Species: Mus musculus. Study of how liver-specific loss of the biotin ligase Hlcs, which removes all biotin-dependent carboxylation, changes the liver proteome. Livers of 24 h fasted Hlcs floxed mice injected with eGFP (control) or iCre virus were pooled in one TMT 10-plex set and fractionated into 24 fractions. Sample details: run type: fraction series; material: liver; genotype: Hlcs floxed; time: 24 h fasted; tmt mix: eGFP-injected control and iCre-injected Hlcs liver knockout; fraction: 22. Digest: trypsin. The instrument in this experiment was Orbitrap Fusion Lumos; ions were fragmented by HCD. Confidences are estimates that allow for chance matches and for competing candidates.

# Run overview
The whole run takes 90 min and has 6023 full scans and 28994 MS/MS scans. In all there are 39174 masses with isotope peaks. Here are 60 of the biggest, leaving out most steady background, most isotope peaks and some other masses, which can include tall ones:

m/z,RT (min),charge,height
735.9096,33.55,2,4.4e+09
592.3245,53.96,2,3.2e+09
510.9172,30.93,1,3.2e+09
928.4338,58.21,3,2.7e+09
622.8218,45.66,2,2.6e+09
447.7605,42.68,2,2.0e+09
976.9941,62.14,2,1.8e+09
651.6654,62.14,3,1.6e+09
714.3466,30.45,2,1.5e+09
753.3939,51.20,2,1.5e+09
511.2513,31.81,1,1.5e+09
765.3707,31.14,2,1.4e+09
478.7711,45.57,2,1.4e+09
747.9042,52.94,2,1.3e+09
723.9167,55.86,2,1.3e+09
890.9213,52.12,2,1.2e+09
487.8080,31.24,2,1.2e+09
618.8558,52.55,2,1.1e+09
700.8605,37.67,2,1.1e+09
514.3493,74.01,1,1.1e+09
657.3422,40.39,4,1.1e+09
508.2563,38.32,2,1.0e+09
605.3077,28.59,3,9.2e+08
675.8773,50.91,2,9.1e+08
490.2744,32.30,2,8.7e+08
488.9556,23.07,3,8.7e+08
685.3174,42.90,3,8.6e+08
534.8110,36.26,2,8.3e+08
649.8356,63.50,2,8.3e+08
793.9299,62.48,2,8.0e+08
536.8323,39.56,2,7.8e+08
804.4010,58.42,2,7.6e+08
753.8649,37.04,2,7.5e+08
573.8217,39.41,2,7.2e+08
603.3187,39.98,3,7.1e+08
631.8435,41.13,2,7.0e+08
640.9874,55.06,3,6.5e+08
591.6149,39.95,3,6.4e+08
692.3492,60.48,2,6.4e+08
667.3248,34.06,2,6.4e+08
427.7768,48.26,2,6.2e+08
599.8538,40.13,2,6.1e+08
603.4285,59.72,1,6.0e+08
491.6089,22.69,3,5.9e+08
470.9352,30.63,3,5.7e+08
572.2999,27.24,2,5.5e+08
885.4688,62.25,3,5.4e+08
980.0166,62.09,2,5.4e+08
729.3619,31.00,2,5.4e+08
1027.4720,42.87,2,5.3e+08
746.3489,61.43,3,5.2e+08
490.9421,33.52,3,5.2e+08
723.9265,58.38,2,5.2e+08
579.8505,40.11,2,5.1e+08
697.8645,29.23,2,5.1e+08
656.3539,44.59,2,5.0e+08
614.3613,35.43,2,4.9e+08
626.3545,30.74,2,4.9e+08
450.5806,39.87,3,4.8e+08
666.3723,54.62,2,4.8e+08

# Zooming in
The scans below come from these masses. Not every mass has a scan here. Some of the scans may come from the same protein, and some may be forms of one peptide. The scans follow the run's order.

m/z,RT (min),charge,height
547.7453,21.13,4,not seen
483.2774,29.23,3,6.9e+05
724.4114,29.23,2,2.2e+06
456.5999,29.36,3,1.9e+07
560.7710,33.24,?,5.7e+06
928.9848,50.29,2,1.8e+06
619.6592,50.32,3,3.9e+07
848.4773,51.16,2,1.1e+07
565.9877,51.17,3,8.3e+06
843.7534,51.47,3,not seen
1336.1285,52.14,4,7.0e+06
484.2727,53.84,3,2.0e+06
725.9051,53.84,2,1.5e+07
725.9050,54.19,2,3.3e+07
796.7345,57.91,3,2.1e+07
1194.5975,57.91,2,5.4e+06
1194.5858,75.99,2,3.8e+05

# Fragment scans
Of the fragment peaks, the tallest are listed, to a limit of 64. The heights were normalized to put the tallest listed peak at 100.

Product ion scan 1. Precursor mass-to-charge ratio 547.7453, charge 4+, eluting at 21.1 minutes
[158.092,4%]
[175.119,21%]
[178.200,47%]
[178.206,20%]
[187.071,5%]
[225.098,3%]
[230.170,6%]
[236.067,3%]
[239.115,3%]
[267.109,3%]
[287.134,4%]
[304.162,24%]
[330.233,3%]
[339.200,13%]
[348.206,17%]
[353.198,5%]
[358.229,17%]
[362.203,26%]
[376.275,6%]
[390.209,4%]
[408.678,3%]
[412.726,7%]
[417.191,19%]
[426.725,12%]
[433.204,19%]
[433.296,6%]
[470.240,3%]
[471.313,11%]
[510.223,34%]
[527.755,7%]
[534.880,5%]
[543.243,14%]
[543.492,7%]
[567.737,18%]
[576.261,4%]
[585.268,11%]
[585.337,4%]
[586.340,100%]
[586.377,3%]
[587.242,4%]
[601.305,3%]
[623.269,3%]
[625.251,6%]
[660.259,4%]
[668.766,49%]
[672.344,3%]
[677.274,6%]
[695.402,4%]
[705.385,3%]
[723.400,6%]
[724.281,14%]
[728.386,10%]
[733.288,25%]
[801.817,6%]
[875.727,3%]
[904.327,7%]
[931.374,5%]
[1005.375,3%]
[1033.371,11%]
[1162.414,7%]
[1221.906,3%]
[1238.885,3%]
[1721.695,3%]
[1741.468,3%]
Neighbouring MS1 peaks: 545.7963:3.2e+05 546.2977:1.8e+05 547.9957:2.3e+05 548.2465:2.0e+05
Peaks accounted for: 175.119 is y1, 304.162 is y2, 433.204 is y3, 677.274 is y5, 417.191 is y6^2+, 510.223 is y8^2+, 567.737 is y9^2+, 625.251 is y10^2+, 668.766 is y11^2+, 733.288 is y12^2+, 801.817 is y13^2+, 534.880 is y13^3+, 358.229 is b1, 471.313 is b2, 586.340 is b3, 723.400 is b4, 362.203 is b4^2+, 426.725 is b5^2+, 470.240 is b6^2+, 527.755 is b7^2+, 585.268 is b8^2+, 158.092 is y1-NH3, 287.134 is y2-NH3, 408.678 is y6-NH3^2+, 931.374 is y7-NH3, 724.281 is y12-H2O^2+, 705.385 is b4-H2O, 353.198 is b4-H2O^2+, 576.261 is b8-H2O^2+, 330.233 is a1, 695.402 is a4, 543.243 is precursor-H2O^4+, 543.492 is precursor-NH3^4+, 187.071 is int. DA, 239.115 is int. HE-CO, 267.109 is int. HE, 230.170 is tag ion
Possible identities: {"[TMT6plex]-QLDHESDDADREDEER": 0.99}

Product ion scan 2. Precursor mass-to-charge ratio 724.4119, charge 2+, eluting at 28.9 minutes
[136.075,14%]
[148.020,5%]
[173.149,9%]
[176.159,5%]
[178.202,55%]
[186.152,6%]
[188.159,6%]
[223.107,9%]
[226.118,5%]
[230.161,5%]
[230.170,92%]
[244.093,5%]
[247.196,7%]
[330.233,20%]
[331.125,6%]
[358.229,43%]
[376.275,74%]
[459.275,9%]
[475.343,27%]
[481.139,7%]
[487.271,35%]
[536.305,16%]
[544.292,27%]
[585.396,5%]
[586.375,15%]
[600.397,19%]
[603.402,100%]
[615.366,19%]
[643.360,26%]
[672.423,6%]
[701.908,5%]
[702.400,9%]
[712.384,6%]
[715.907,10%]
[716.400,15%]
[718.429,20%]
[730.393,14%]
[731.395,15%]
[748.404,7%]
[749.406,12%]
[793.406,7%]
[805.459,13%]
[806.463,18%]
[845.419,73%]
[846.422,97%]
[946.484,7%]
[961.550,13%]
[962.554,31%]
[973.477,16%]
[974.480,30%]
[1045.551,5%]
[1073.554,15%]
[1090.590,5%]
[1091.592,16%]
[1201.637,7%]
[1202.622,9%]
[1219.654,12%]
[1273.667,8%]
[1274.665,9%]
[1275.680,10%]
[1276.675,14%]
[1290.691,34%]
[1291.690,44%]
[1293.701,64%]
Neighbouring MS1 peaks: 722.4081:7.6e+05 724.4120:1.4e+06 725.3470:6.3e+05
Peaks accounted for: 376.275 is y1, 475.343 is y2, 603.402 is y3, 718.429 is y4, 805.459 is y5, 961.550 is y7, 1090.590 is y8, 358.229 is b1, 487.271 is b2, 544.292 is b3, 643.360 is b4, 730.393 is b5, 845.419 is b6, 973.477 is b7, 585.396 is y3-H2O, 586.375 is y3-NH3, 712.384 is b5-H2O, 330.233 is a1, 459.275 is a2, 615.366 is a4, 702.400 is a5, 244.093 is int. N[Deamidated]Q, 331.125 is int. SN[Deamidated]Q, 230.170 is tag ion
Possible identities: {"[TMT6plex]-QEGVSN[Deamidated]QVK[TMT6plex]": 0.99}

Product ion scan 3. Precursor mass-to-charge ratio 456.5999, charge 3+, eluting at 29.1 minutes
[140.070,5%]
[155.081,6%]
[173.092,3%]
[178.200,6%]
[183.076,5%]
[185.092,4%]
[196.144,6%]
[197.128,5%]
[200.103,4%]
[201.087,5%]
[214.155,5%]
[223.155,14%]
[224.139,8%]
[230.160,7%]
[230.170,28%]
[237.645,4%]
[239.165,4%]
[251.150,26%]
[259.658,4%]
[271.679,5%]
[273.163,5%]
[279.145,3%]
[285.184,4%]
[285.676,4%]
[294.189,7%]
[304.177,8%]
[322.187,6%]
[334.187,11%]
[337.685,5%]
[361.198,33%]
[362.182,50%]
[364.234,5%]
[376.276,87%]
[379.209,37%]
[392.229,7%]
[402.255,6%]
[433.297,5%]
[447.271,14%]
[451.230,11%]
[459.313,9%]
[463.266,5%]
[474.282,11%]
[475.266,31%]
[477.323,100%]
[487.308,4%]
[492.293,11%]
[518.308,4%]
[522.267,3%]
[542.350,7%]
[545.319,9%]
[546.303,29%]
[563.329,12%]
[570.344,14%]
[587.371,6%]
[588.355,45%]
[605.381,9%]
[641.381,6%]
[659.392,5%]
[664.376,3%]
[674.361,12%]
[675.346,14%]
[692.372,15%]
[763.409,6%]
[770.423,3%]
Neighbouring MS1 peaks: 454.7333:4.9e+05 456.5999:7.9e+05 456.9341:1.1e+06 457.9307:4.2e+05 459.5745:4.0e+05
Peaks accounted for: 376.276 is y1, 477.323 is y2, 239.165 is y2^2+, 605.381 is y3, 379.209 is b3, 492.293 is b4, 563.329 is b5, 692.372 is b6, 763.409 is b7, 459.313 is y2-H2O, 230.160 is y2-H2O^2+, 587.371 is y3-H2O, 588.355 is y3-NH3, 294.189 is y3-H2O^2+, 659.392 is y4-NH3, 224.139 is b2-H2O, 361.198 is b3-H2O, 362.182 is b3-NH3, 474.282 is b4-H2O, 475.266 is b4-NH3, 237.645 is b4-H2O^2+, 545.319 is b5-H2O, 546.303 is b5-NH3, 273.163 is b5-H2O^2+, 674.361 is b6-H2O, 675.346 is b6-NH3, 337.685 is b6-H2O^2+, 214.155 is a2, 664.376 is a6, 173.092 is int. AE-CO, 183.076 is int. AE-H2O, 200.103 is int. AQ, 201.087 is int. AE, 223.155 is int. LH-CO, 251.150 is int. LH, 322.187 is int. HLA, 364.234 is int. LHL, 451.230 is int. HLAE, 230.170 is tag ion
Possible identities: {"QLHLAEAQTK[TMT6plex]": 0.99}

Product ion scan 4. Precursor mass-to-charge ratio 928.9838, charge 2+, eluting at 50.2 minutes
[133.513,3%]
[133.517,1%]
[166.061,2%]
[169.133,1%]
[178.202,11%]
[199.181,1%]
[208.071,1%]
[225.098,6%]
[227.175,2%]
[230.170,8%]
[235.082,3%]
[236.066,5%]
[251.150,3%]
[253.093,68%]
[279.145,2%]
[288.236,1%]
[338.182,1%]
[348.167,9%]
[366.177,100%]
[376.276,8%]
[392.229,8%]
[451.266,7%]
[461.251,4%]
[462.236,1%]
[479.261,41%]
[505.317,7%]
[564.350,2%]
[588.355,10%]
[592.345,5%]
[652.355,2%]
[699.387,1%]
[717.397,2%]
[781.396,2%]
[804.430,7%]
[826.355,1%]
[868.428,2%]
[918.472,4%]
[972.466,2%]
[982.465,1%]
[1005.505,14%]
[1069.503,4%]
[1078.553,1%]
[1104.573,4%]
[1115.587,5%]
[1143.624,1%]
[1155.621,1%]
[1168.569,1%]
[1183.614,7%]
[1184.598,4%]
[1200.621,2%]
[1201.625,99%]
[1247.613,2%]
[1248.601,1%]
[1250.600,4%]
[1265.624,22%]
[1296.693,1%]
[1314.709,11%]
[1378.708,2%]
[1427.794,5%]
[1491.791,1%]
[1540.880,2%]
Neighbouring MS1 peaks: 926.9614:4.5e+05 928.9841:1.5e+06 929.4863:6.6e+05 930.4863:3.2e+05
Peaks accounted for: 376.276 is y1, 505.317 is y2, 652.355 is y3, 781.396 is y4, 868.428 is y5, 982.465 is y6, 1069.503 is y7, 1168.569 is y8, 1265.624 is y9, 1378.708 is y10, 1491.791 is y11, 253.093 is b2, 366.177 is b3, 479.261 is b4, 592.345 is b5, 588.355 is y3-CH4SO, 717.397 is y4-CH4SO, 804.430 is y5-CH4SO, 918.472 is y6-CH4SO, 1005.505 is y7-CH4SO, 1104.573 is y8-CH4SO, 1201.625 is y9-CH4SO, 1247.613 is y9-H2O, 1248.601 is y9-NH3, 1314.709 is y10-CH4SO, 1427.794 is y11-CH4SO, 1540.880 is y12-CH4SO, 235.082 is b2-H2O, 348.167 is b3-H2O, 461.251 is b4-H2O, 225.098 is a2, 338.182 is a3, 451.266 is a4, 564.350 is a5, 199.181 is int. LL-CO, 227.175 is int. LL, 251.150 is int. HL, 230.170 is tag ion
Possible identities: {"DHLLIPVSNSEM[Oxidation]EK[TMT6plex]": 0.99}

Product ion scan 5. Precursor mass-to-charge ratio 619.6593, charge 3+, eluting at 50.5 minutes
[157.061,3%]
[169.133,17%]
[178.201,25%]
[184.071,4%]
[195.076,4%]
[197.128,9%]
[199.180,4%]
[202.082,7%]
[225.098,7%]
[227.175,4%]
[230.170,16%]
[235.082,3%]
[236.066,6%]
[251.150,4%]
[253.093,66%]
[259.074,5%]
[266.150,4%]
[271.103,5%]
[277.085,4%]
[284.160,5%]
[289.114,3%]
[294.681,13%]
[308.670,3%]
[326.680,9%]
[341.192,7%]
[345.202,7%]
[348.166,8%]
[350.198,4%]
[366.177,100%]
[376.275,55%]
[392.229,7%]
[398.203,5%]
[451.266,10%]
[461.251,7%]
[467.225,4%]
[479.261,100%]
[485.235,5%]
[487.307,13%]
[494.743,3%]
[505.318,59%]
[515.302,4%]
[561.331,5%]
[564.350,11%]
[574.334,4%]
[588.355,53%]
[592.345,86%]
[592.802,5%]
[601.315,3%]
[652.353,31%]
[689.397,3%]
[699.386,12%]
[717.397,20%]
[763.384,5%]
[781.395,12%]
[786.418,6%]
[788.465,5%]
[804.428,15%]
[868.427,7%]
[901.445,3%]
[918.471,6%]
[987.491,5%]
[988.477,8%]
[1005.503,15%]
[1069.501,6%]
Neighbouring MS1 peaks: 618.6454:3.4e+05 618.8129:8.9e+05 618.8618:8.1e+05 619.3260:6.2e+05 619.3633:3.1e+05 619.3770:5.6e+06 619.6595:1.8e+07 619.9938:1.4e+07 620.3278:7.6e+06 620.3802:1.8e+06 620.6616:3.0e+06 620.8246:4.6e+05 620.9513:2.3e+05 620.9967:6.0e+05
Same neutral mass as scan 4, at another charge and at about the same time. Recurring here: that scan's b4, b5, y1, y2, y3, y4, y5 and y7.
Peaks accounted for: 376.275 is y1, 505.318 is y2, 652.353 is y3, 326.680 is y3^2+, 781.395 is y4, 868.427 is y5, 1069.501 is y7, 253.093 is b2, 366.177 is b3, 479.261 is b4, 592.345 is b5, 689.397 is b6, 345.202 is b6^2+, 788.465 is b7, 487.307 is y2-H2O, 588.355 is y3-CH4SO, 294.681 is y3-CH4SO^2+, 717.397 is y4-CH4SO, 763.384 is y4-H2O, 804.428 is y5-CH4SO, 918.471 is y6-CH4SO, 1005.503 is y7-CH4SO, 235.082 is b2-H2O, 348.166 is b3-H2O, 461.251 is b4-H2O, 574.334 is b5-H2O, 225.098 is a2, 451.266 is a4, 564.350 is a5, 169.133 is int. PV-CO, 184.071 is int. SN-H2O, 197.128 is int. PV, 199.180 is int. LL-CO, 202.082 is int. SN, 227.175 is int. LL, 251.150 is int. HL, 259.074 is int. EM[Oxidation]-H2O, 266.150 is int. PVS-H2O, 271.103 is int. SNS-H2O, 277.085 is int. EM[Oxidation], 284.160 is int. PVS, 289.114 is int. SNS, 398.203 is int. PVSN, 485.235 is int. PVSNS, 230.170 is tag ion
Possible identities: {"DHLLIPVSNSEM[Oxidation]EK[TMT6plex]": 0.99}

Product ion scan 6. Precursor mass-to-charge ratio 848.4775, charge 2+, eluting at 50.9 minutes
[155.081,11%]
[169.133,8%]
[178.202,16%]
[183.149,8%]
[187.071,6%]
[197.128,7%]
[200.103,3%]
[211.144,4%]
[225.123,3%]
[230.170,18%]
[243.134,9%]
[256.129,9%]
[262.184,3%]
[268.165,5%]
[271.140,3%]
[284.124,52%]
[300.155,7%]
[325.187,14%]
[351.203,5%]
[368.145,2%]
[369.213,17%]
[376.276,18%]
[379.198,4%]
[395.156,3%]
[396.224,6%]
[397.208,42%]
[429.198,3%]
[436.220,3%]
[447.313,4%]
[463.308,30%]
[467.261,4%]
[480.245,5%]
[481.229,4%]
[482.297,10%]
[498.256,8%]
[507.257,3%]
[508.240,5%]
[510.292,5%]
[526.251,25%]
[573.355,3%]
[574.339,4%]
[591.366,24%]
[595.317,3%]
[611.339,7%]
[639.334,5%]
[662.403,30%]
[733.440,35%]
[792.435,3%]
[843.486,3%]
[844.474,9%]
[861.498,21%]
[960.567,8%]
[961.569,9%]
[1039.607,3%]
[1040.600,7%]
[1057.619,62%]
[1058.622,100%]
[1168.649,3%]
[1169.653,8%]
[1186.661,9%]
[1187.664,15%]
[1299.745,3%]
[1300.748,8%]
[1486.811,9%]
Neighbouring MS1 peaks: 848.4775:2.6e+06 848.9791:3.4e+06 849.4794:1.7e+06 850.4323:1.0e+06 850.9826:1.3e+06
Peaks accounted for: 376.276 is y1, 463.308 is y2, 591.366 is y3, 662.403 is y4, 733.440 is y5, 861.498 is y6, 960.567 is y7, 1057.619 is y8, 1186.661 is y9, 1299.745 is y10, 211.144 is b2, 268.165 is b3, 397.208 is b4, 510.292 is b5, 639.334 is b6, 573.355 is y3-H2O, 574.339 is y3-NH3, 843.486 is y6-H2O, 844.474 is y6-NH3, 1039.607 is y8-H2O, 1040.600 is y8-NH3, 1168.649 is y9-H2O, 379.198 is b4-H2O, 183.149 is a2, 369.213 is a4, 482.297 is a5, 611.339 is a6, 155.081 is int. PG, 169.133 is int. PV-CO, 187.071 is int. GE, 197.128 is int. PV, 200.103 is int. QA, 225.123 is int. EL-H2O, 243.134 is int. EL, 271.140 is int. QAA, 284.124 is int. PGE, 300.155 is int. GEL, 325.187 is int. PVQ, 396.224 is int. PVQA, 429.198 is int. GELE, 467.261 is int. PVQAA, 526.251 is int. PGELE, 595.317 is int. PVQAAQ, 230.170 is tag ion, 961.569 is y7 iso1
Possible identities: {"LPGELEPVQAAQSK[TMT6plex]": 0.99}

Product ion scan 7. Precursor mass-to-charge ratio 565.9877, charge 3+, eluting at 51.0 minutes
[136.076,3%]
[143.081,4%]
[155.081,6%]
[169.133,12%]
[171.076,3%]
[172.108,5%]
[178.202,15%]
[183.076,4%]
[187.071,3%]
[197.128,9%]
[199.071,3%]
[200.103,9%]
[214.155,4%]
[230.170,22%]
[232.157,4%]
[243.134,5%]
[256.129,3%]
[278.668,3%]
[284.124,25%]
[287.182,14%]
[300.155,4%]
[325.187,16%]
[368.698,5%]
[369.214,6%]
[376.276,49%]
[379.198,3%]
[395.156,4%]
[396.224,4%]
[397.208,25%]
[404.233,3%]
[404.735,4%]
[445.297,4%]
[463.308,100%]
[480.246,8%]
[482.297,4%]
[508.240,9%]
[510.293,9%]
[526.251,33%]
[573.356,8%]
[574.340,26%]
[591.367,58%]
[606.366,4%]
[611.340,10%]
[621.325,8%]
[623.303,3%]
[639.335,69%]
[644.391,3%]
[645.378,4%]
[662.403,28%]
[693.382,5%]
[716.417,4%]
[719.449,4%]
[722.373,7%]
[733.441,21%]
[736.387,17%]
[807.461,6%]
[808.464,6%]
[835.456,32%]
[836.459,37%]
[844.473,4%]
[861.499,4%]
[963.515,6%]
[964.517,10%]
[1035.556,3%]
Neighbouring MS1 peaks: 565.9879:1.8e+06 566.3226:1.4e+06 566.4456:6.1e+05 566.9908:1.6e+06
The same neutral mass as scan 6, at another charge and at about the same time. Recurring here: that scan's b5, b6, y1, y2, y3, y4, y5 and y6.
Peaks accounted for: 376.276 is y1, 463.308 is y2, 232.157 is y2^2+, 591.367 is y3, 662.403 is y4, 733.441 is y5, 861.499 is y6, 397.208 is b4, 510.293 is b5, 639.335 is b6, 736.387 is b7, 835.456 is b8, 963.515 is b9, 445.297 is y2-H2O, 573.356 is y3-H2O, 574.340 is y3-NH3, 287.182 is y3-H2O^2+, 644.391 is y4-H2O, 645.378 is y4-NH3, 716.417 is y5-NH3, 844.473 is y6-NH3, 379.198 is b4-H2O, 621.325 is b6-H2O, 369.214 is a4, 482.297 is a5, 611.340 is a6, 807.461 is a8, 143.081 is int. AA, 155.081 is int. PG, 169.133 is int. PV-CO, 172.108 is int. QA-CO, 187.071 is int. GE, 197.128 is int. PV, 200.103 is int. QA, 243.134 is int. EL, 284.124 is int. PGE, 300.155 is int. GEL, 325.187 is int. PVQ, 396.224 is int. PVQA, 526.251 is int. PGELE, 623.303 is int. PGELEP, 230.170 is tag ion, 808.464 is a8 iso1
Possible identities: {"LPGELEPVQAAQSK[TMT6plex]": 0.99}

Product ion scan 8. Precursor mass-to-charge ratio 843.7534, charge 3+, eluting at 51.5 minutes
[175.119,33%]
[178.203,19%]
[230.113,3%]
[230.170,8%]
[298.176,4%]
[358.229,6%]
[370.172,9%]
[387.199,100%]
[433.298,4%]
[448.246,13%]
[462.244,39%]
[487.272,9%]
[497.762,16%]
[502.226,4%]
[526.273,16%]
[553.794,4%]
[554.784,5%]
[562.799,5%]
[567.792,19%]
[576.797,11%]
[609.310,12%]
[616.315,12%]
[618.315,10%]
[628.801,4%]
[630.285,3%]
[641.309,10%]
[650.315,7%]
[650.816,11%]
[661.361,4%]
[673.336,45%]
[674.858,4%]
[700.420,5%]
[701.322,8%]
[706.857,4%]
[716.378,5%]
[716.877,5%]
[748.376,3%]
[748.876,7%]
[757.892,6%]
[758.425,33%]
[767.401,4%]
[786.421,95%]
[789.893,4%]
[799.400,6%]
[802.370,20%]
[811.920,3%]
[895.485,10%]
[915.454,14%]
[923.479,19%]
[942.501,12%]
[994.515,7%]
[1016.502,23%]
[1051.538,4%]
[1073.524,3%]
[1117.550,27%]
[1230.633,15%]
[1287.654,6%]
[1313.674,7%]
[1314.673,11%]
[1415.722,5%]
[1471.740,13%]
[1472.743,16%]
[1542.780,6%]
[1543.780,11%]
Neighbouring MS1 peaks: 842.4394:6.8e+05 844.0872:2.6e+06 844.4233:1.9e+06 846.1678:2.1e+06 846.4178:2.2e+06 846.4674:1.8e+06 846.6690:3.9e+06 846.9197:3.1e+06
Peaks accounted for: 175.119 is y1, 387.199 is y3, 502.226 is y4, 630.285 is y5, 701.322 is y6, 802.370 is y7, 915.454 is y8, 1016.502 is y9, 1117.550 is y10, 1230.633 is y11, 358.229 is b1, 487.272 is b2, 616.315 is b3, 673.336 is b4, 786.421 is b5, 923.479 is b6, 462.244 is b6^2+, 994.515 is b7, 497.762 is b7^2+, 1051.538 is b8, 526.273 is b8^2+, 576.797 is b9^2+, 650.315 is b10^2+, 706.857 is b11^2+, 370.172 is y3-NH3, 1313.674 is y12-CH4SO, 1471.740 is y14-CH4SO, 1542.780 is y15-CH4SO, 567.792 is b9-H2O^2+, 641.309 is b10-H2O^2+, 748.376 is b12-H2O^2+, 758.425 is a5, 895.485 is a6, 230.113 is int. AGT, 230.170 is tag ion, 1314.673 is y12-CH4SO iso1, 1472.743 is y14-CH4SO iso1, 1543.780 is y15-CH4SO iso1
Possible identities: {"[TMT6plex]-QEEGLHAGTM[Oxidation]LTTLTAQDPDR": 0.99}

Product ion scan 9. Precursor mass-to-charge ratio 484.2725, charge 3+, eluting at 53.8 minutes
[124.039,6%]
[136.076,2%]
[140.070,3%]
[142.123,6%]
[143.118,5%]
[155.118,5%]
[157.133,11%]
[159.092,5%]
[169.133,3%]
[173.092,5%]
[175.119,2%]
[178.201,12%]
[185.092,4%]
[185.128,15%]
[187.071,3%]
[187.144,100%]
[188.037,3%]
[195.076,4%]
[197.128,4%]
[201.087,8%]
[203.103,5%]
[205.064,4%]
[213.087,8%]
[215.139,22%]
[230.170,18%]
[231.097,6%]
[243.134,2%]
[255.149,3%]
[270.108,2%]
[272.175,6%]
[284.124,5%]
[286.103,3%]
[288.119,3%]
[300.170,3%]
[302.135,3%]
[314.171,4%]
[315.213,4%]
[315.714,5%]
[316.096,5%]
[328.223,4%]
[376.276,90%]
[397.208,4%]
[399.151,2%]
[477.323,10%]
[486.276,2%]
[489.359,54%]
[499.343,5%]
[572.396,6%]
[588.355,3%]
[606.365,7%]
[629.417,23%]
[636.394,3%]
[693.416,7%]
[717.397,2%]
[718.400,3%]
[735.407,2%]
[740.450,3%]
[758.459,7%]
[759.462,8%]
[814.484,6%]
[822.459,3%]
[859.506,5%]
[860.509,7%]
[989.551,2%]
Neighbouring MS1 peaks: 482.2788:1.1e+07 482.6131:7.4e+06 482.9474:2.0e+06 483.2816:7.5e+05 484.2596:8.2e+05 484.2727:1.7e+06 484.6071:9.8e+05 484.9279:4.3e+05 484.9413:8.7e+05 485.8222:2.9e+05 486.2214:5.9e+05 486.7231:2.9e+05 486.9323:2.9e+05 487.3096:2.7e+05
Peaks accounted for: 376.276 is y1, 489.359 is y2, 636.394 is y3, 693.416 is y4, 822.459 is y5, 215.139 is b2, 328.223 is b3, 572.396 is y3-CH4SO, 629.417 is y4-CH4SO, 758.459 is y5-CH4SO, 859.506 is y6-CH4SO, 197.128 is b2-H2O, 187.144 is a2, 157.133 is int. LA-CO, 173.092 is int. AE-CO, 185.128 is int. LA, 187.071 is int. EG, 201.087 is int. AE, 203.103 is int. ET-CO, 205.064 is int. GM[Oxidation], 213.087 is int. ET-H2O, 231.097 is int. ET, 270.108 is int. TEG-H2O, 284.124 is int. AET-H2O, 288.119 is int. TEG, 302.135 is int. AET, 314.171 is int. LAE, 230.170 is tag ion
Possible identities: {"TILAETEGM[Oxidation]LK[TMT6plex]": 0.99}

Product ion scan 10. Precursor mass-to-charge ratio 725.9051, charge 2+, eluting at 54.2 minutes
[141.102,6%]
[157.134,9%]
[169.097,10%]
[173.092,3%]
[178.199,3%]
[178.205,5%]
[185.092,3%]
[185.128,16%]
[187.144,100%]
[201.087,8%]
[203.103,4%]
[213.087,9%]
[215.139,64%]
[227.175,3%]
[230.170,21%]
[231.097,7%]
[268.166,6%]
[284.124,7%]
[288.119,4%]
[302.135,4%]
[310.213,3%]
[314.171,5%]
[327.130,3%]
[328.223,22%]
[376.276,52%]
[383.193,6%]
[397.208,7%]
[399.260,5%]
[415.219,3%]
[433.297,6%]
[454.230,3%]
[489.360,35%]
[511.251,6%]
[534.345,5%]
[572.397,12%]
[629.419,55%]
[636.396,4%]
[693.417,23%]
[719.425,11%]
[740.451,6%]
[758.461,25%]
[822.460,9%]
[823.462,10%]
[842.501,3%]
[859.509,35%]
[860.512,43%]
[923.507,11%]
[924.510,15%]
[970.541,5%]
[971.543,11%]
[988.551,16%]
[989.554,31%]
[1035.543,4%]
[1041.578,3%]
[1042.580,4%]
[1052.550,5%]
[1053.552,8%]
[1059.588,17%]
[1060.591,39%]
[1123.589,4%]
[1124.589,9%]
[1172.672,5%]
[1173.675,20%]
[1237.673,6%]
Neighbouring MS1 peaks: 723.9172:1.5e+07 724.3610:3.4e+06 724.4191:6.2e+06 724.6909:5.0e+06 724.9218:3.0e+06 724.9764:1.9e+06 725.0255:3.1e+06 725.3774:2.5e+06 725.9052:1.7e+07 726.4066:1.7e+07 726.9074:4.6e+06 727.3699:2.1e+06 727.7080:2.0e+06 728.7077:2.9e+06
Same neutral mass as scan 9, in a different charge state and at about the same time. Shared peaks include that scan's b2, b3, y1, y2, y3, y4 and y5.
Peaks accounted for: 376.276 is y1, 489.360 is y2, 636.396 is y3, 693.417 is y4, 822.460 is y5, 923.507 is y6, 1052.550 is y7, 1123.589 is y8, 215.139 is b2, 328.223 is b3, 399.260 is b4, 572.397 is y3-CH4SO, 629.419 is y4-CH4SO, 758.461 is y5-CH4SO, 859.509 is y6-CH4SO, 988.551 is y7-CH4SO, 1059.588 is y8-CH4SO, 1172.672 is y9-CH4SO, 310.213 is b3-H2O, 187.144 is a2, 284.124 is int. AET-H2O, 288.119 is int. TEG, 302.135 is int. AET, 314.171 is int. LAE, 415.219 is int. LAET, 230.170 is tag ion
Possible identities: {"TILAETEGM[Oxidation]LK[TMT6plex]": 0.99}

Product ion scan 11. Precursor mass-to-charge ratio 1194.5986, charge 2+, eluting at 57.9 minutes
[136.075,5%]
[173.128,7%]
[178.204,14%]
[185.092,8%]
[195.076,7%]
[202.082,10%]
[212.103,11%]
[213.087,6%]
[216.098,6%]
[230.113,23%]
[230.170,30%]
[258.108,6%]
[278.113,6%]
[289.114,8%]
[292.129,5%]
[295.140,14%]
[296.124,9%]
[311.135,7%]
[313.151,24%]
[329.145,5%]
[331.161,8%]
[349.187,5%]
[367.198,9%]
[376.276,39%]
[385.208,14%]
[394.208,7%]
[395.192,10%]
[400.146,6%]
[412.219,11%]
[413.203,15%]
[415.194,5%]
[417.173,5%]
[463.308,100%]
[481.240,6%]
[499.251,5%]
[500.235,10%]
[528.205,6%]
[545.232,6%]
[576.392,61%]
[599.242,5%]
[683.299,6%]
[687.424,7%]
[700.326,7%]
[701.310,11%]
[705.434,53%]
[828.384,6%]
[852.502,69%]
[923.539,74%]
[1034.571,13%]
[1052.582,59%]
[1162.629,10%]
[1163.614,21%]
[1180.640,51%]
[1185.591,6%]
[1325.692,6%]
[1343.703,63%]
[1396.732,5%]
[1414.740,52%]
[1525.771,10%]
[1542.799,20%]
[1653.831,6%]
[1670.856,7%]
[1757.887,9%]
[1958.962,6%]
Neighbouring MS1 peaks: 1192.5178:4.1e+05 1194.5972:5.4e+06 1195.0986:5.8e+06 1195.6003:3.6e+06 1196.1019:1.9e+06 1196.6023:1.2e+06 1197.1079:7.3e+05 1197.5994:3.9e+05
Peaks accounted for: 376.276 is y1, 463.308 is y2, 576.392 is y3, 705.434 is y4, 852.502 is y5, 923.539 is y6, 1052.582 is y7, 1180.640 is y8, 1343.703 is y9, 1414.740 is y10, 1542.799 is y11, 1670.856 is y12, 1757.887 is y13, 1958.962 is y15, 230.113 is b2, 331.161 is b3, 687.424 is y4-H2O, 1034.571 is y7-H2O, 1162.629 is y8-H2O, 1163.614 is y8-NH3, 1325.692 is y9-H2O, 1396.732 is y10-H2O, 1525.771 is y11-NH3, 1653.831 is y12-NH3, 212.103 is b2-H2O, 213.087 is b2-NH3, 313.151 is b3-H2O, 412.219 is b4-H2O, 413.203 is b4-NH3, 499.251 is b5-H2O, 500.235 is b5-NH3, 700.326 is b7-H2O, 701.310 is b7-NH3, 828.384 is b8-H2O, 1185.591 is precursor-H2O^2+, 202.082 is int. SN, 216.098 is int. SQ, 258.108 is int. QE, 289.114 is int. SNS, 292.129 is int. YQ, 311.135 is int. QEA-H2O, 329.145 is int. QEA, 415.194 is int. SQQA, 417.173 is int. SNSQ, 136.075 is imm. Y, 230.170 is tag ion
Possible identities: {"QTTVSNSQQAYQEAFEISK[TMT6plex]": 0.99}

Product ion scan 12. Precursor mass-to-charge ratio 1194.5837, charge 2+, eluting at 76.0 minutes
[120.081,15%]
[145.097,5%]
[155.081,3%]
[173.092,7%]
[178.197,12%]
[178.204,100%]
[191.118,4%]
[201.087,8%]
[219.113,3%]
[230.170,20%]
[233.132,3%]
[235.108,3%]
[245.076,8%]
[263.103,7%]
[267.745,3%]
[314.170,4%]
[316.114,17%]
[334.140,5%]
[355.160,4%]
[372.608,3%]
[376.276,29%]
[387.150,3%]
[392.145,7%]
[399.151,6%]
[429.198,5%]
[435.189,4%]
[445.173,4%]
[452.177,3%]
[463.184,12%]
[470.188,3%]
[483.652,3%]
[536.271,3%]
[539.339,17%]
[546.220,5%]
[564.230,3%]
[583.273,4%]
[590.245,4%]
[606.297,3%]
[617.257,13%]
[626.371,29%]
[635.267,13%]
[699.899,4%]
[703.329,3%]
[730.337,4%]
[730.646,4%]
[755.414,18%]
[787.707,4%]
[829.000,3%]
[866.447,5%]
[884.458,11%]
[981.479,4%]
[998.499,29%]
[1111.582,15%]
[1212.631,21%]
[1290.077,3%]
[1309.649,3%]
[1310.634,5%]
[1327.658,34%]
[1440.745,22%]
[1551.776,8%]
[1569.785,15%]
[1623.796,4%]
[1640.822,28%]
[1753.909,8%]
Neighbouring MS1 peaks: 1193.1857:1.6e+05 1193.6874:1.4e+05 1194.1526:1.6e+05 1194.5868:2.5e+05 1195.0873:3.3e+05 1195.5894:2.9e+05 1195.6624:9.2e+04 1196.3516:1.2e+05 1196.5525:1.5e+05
Peaks accounted for: 376.276 is y1, 539.339 is y2, 626.371 is y3, 755.414 is y4, 884.458 is y5, 998.499 is y6, 1111.582 is y7, 1212.631 is y8, 1327.658 is y9, 1440.745 is y10, 1569.785 is y11, 1640.822 is y12, 1753.909 is y13, 173.092 is b2, 435.189 is b4, 564.230 is b5, 635.267 is b6, 866.447 is y5-H2O, 981.479 is y6-NH3, 1309.649 is y9-H2O, 1310.634 is y9-NH3, 1551.776 is y11-H2O, 1623.796 is y12-NH3, 155.081 is b2-H2O, 546.220 is b5-H2O, 617.257 is b6-H2O, 730.337 is b7-H2O, 145.097 is a2, 191.118 is int. AF-CO, 201.087 is int. EA, 219.113 is int. AF, 235.108 is int. FD-CO, 245.076 is int. DE, 263.103 is int. FD, 314.170 is int. EAI, 316.114 is int. DEA, 334.140 is int. AFD, 392.145 is int. FDE, 429.198 is int. DEAI, 463.184 is int. AFDE, 120.081 is imm. F, 230.170 is tag ion
Possible identities: {"TAFDEAIAELDTLNEESYK[TMT6plex]": 0.99}

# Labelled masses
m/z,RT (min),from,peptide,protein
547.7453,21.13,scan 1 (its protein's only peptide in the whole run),[TMT6plex]-QLDHESDDADREDEER,Dmxl2 (rests on one peptide)
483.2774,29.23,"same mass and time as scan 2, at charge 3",[TMT6plex]-QEGVSN[Deamidated]QVK[TMT6plex],Rrbp1
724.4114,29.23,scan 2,[TMT6plex]-QEGVSN[Deamidated]QVK[TMT6plex],Rrbp1
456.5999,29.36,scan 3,QLHLAEAQTK[TMT6plex],Rrbp1
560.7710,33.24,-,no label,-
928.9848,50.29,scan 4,DHLLIPVSNSEM[Oxidation]EK[TMT6plex],Ddah1
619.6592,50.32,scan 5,DHLLIPVSNSEM[Oxidation]EK[TMT6plex],Ddah1
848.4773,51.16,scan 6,LPGELEPVQAAQSK[TMT6plex],Eif3g
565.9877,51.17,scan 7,LPGELEPVQAAQSK[TMT6plex],Eif3g
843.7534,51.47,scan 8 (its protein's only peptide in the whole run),[TMT6plex]-QEEGLHAGTM[Oxidation]LTTLTAQDPDR,Cdh2 (rests on one peptide)
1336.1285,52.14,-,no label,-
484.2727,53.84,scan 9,TILAETEGM[Oxidation]LK[TMT6plex],Rrbp1
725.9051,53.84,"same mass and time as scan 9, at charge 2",TILAETEGM[Oxidation]LK[TMT6plex],Rrbp1
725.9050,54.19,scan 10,TILAETEGM[Oxidation]LK[TMT6plex],Rrbp1
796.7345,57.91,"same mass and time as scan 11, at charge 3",QTTVSNSQQAYQEAFEISK[TMT6plex],Ywhab
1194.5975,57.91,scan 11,QTTVSNSQQAYQEAFEISK[TMT6plex],Ywhab
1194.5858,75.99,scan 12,TAFDEAIAELDTLNEESYK[TMT6plex],Ywhab

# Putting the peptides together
- Scans 2, 3, 9 and 10: 3 peptides of Ribosome-binding protein 1 (Rrbp1, Q99PL5). These scans cover residues 753-761, 1255-1264 and 1332-1342 of its 1605 residues.
- Scans 11 and 12: 2 peptides of 14-3-3 protein beta/alpha (Ywhab, Q9CQV8). These scans cover residues 141-159 and 196-214 of its 246 residues.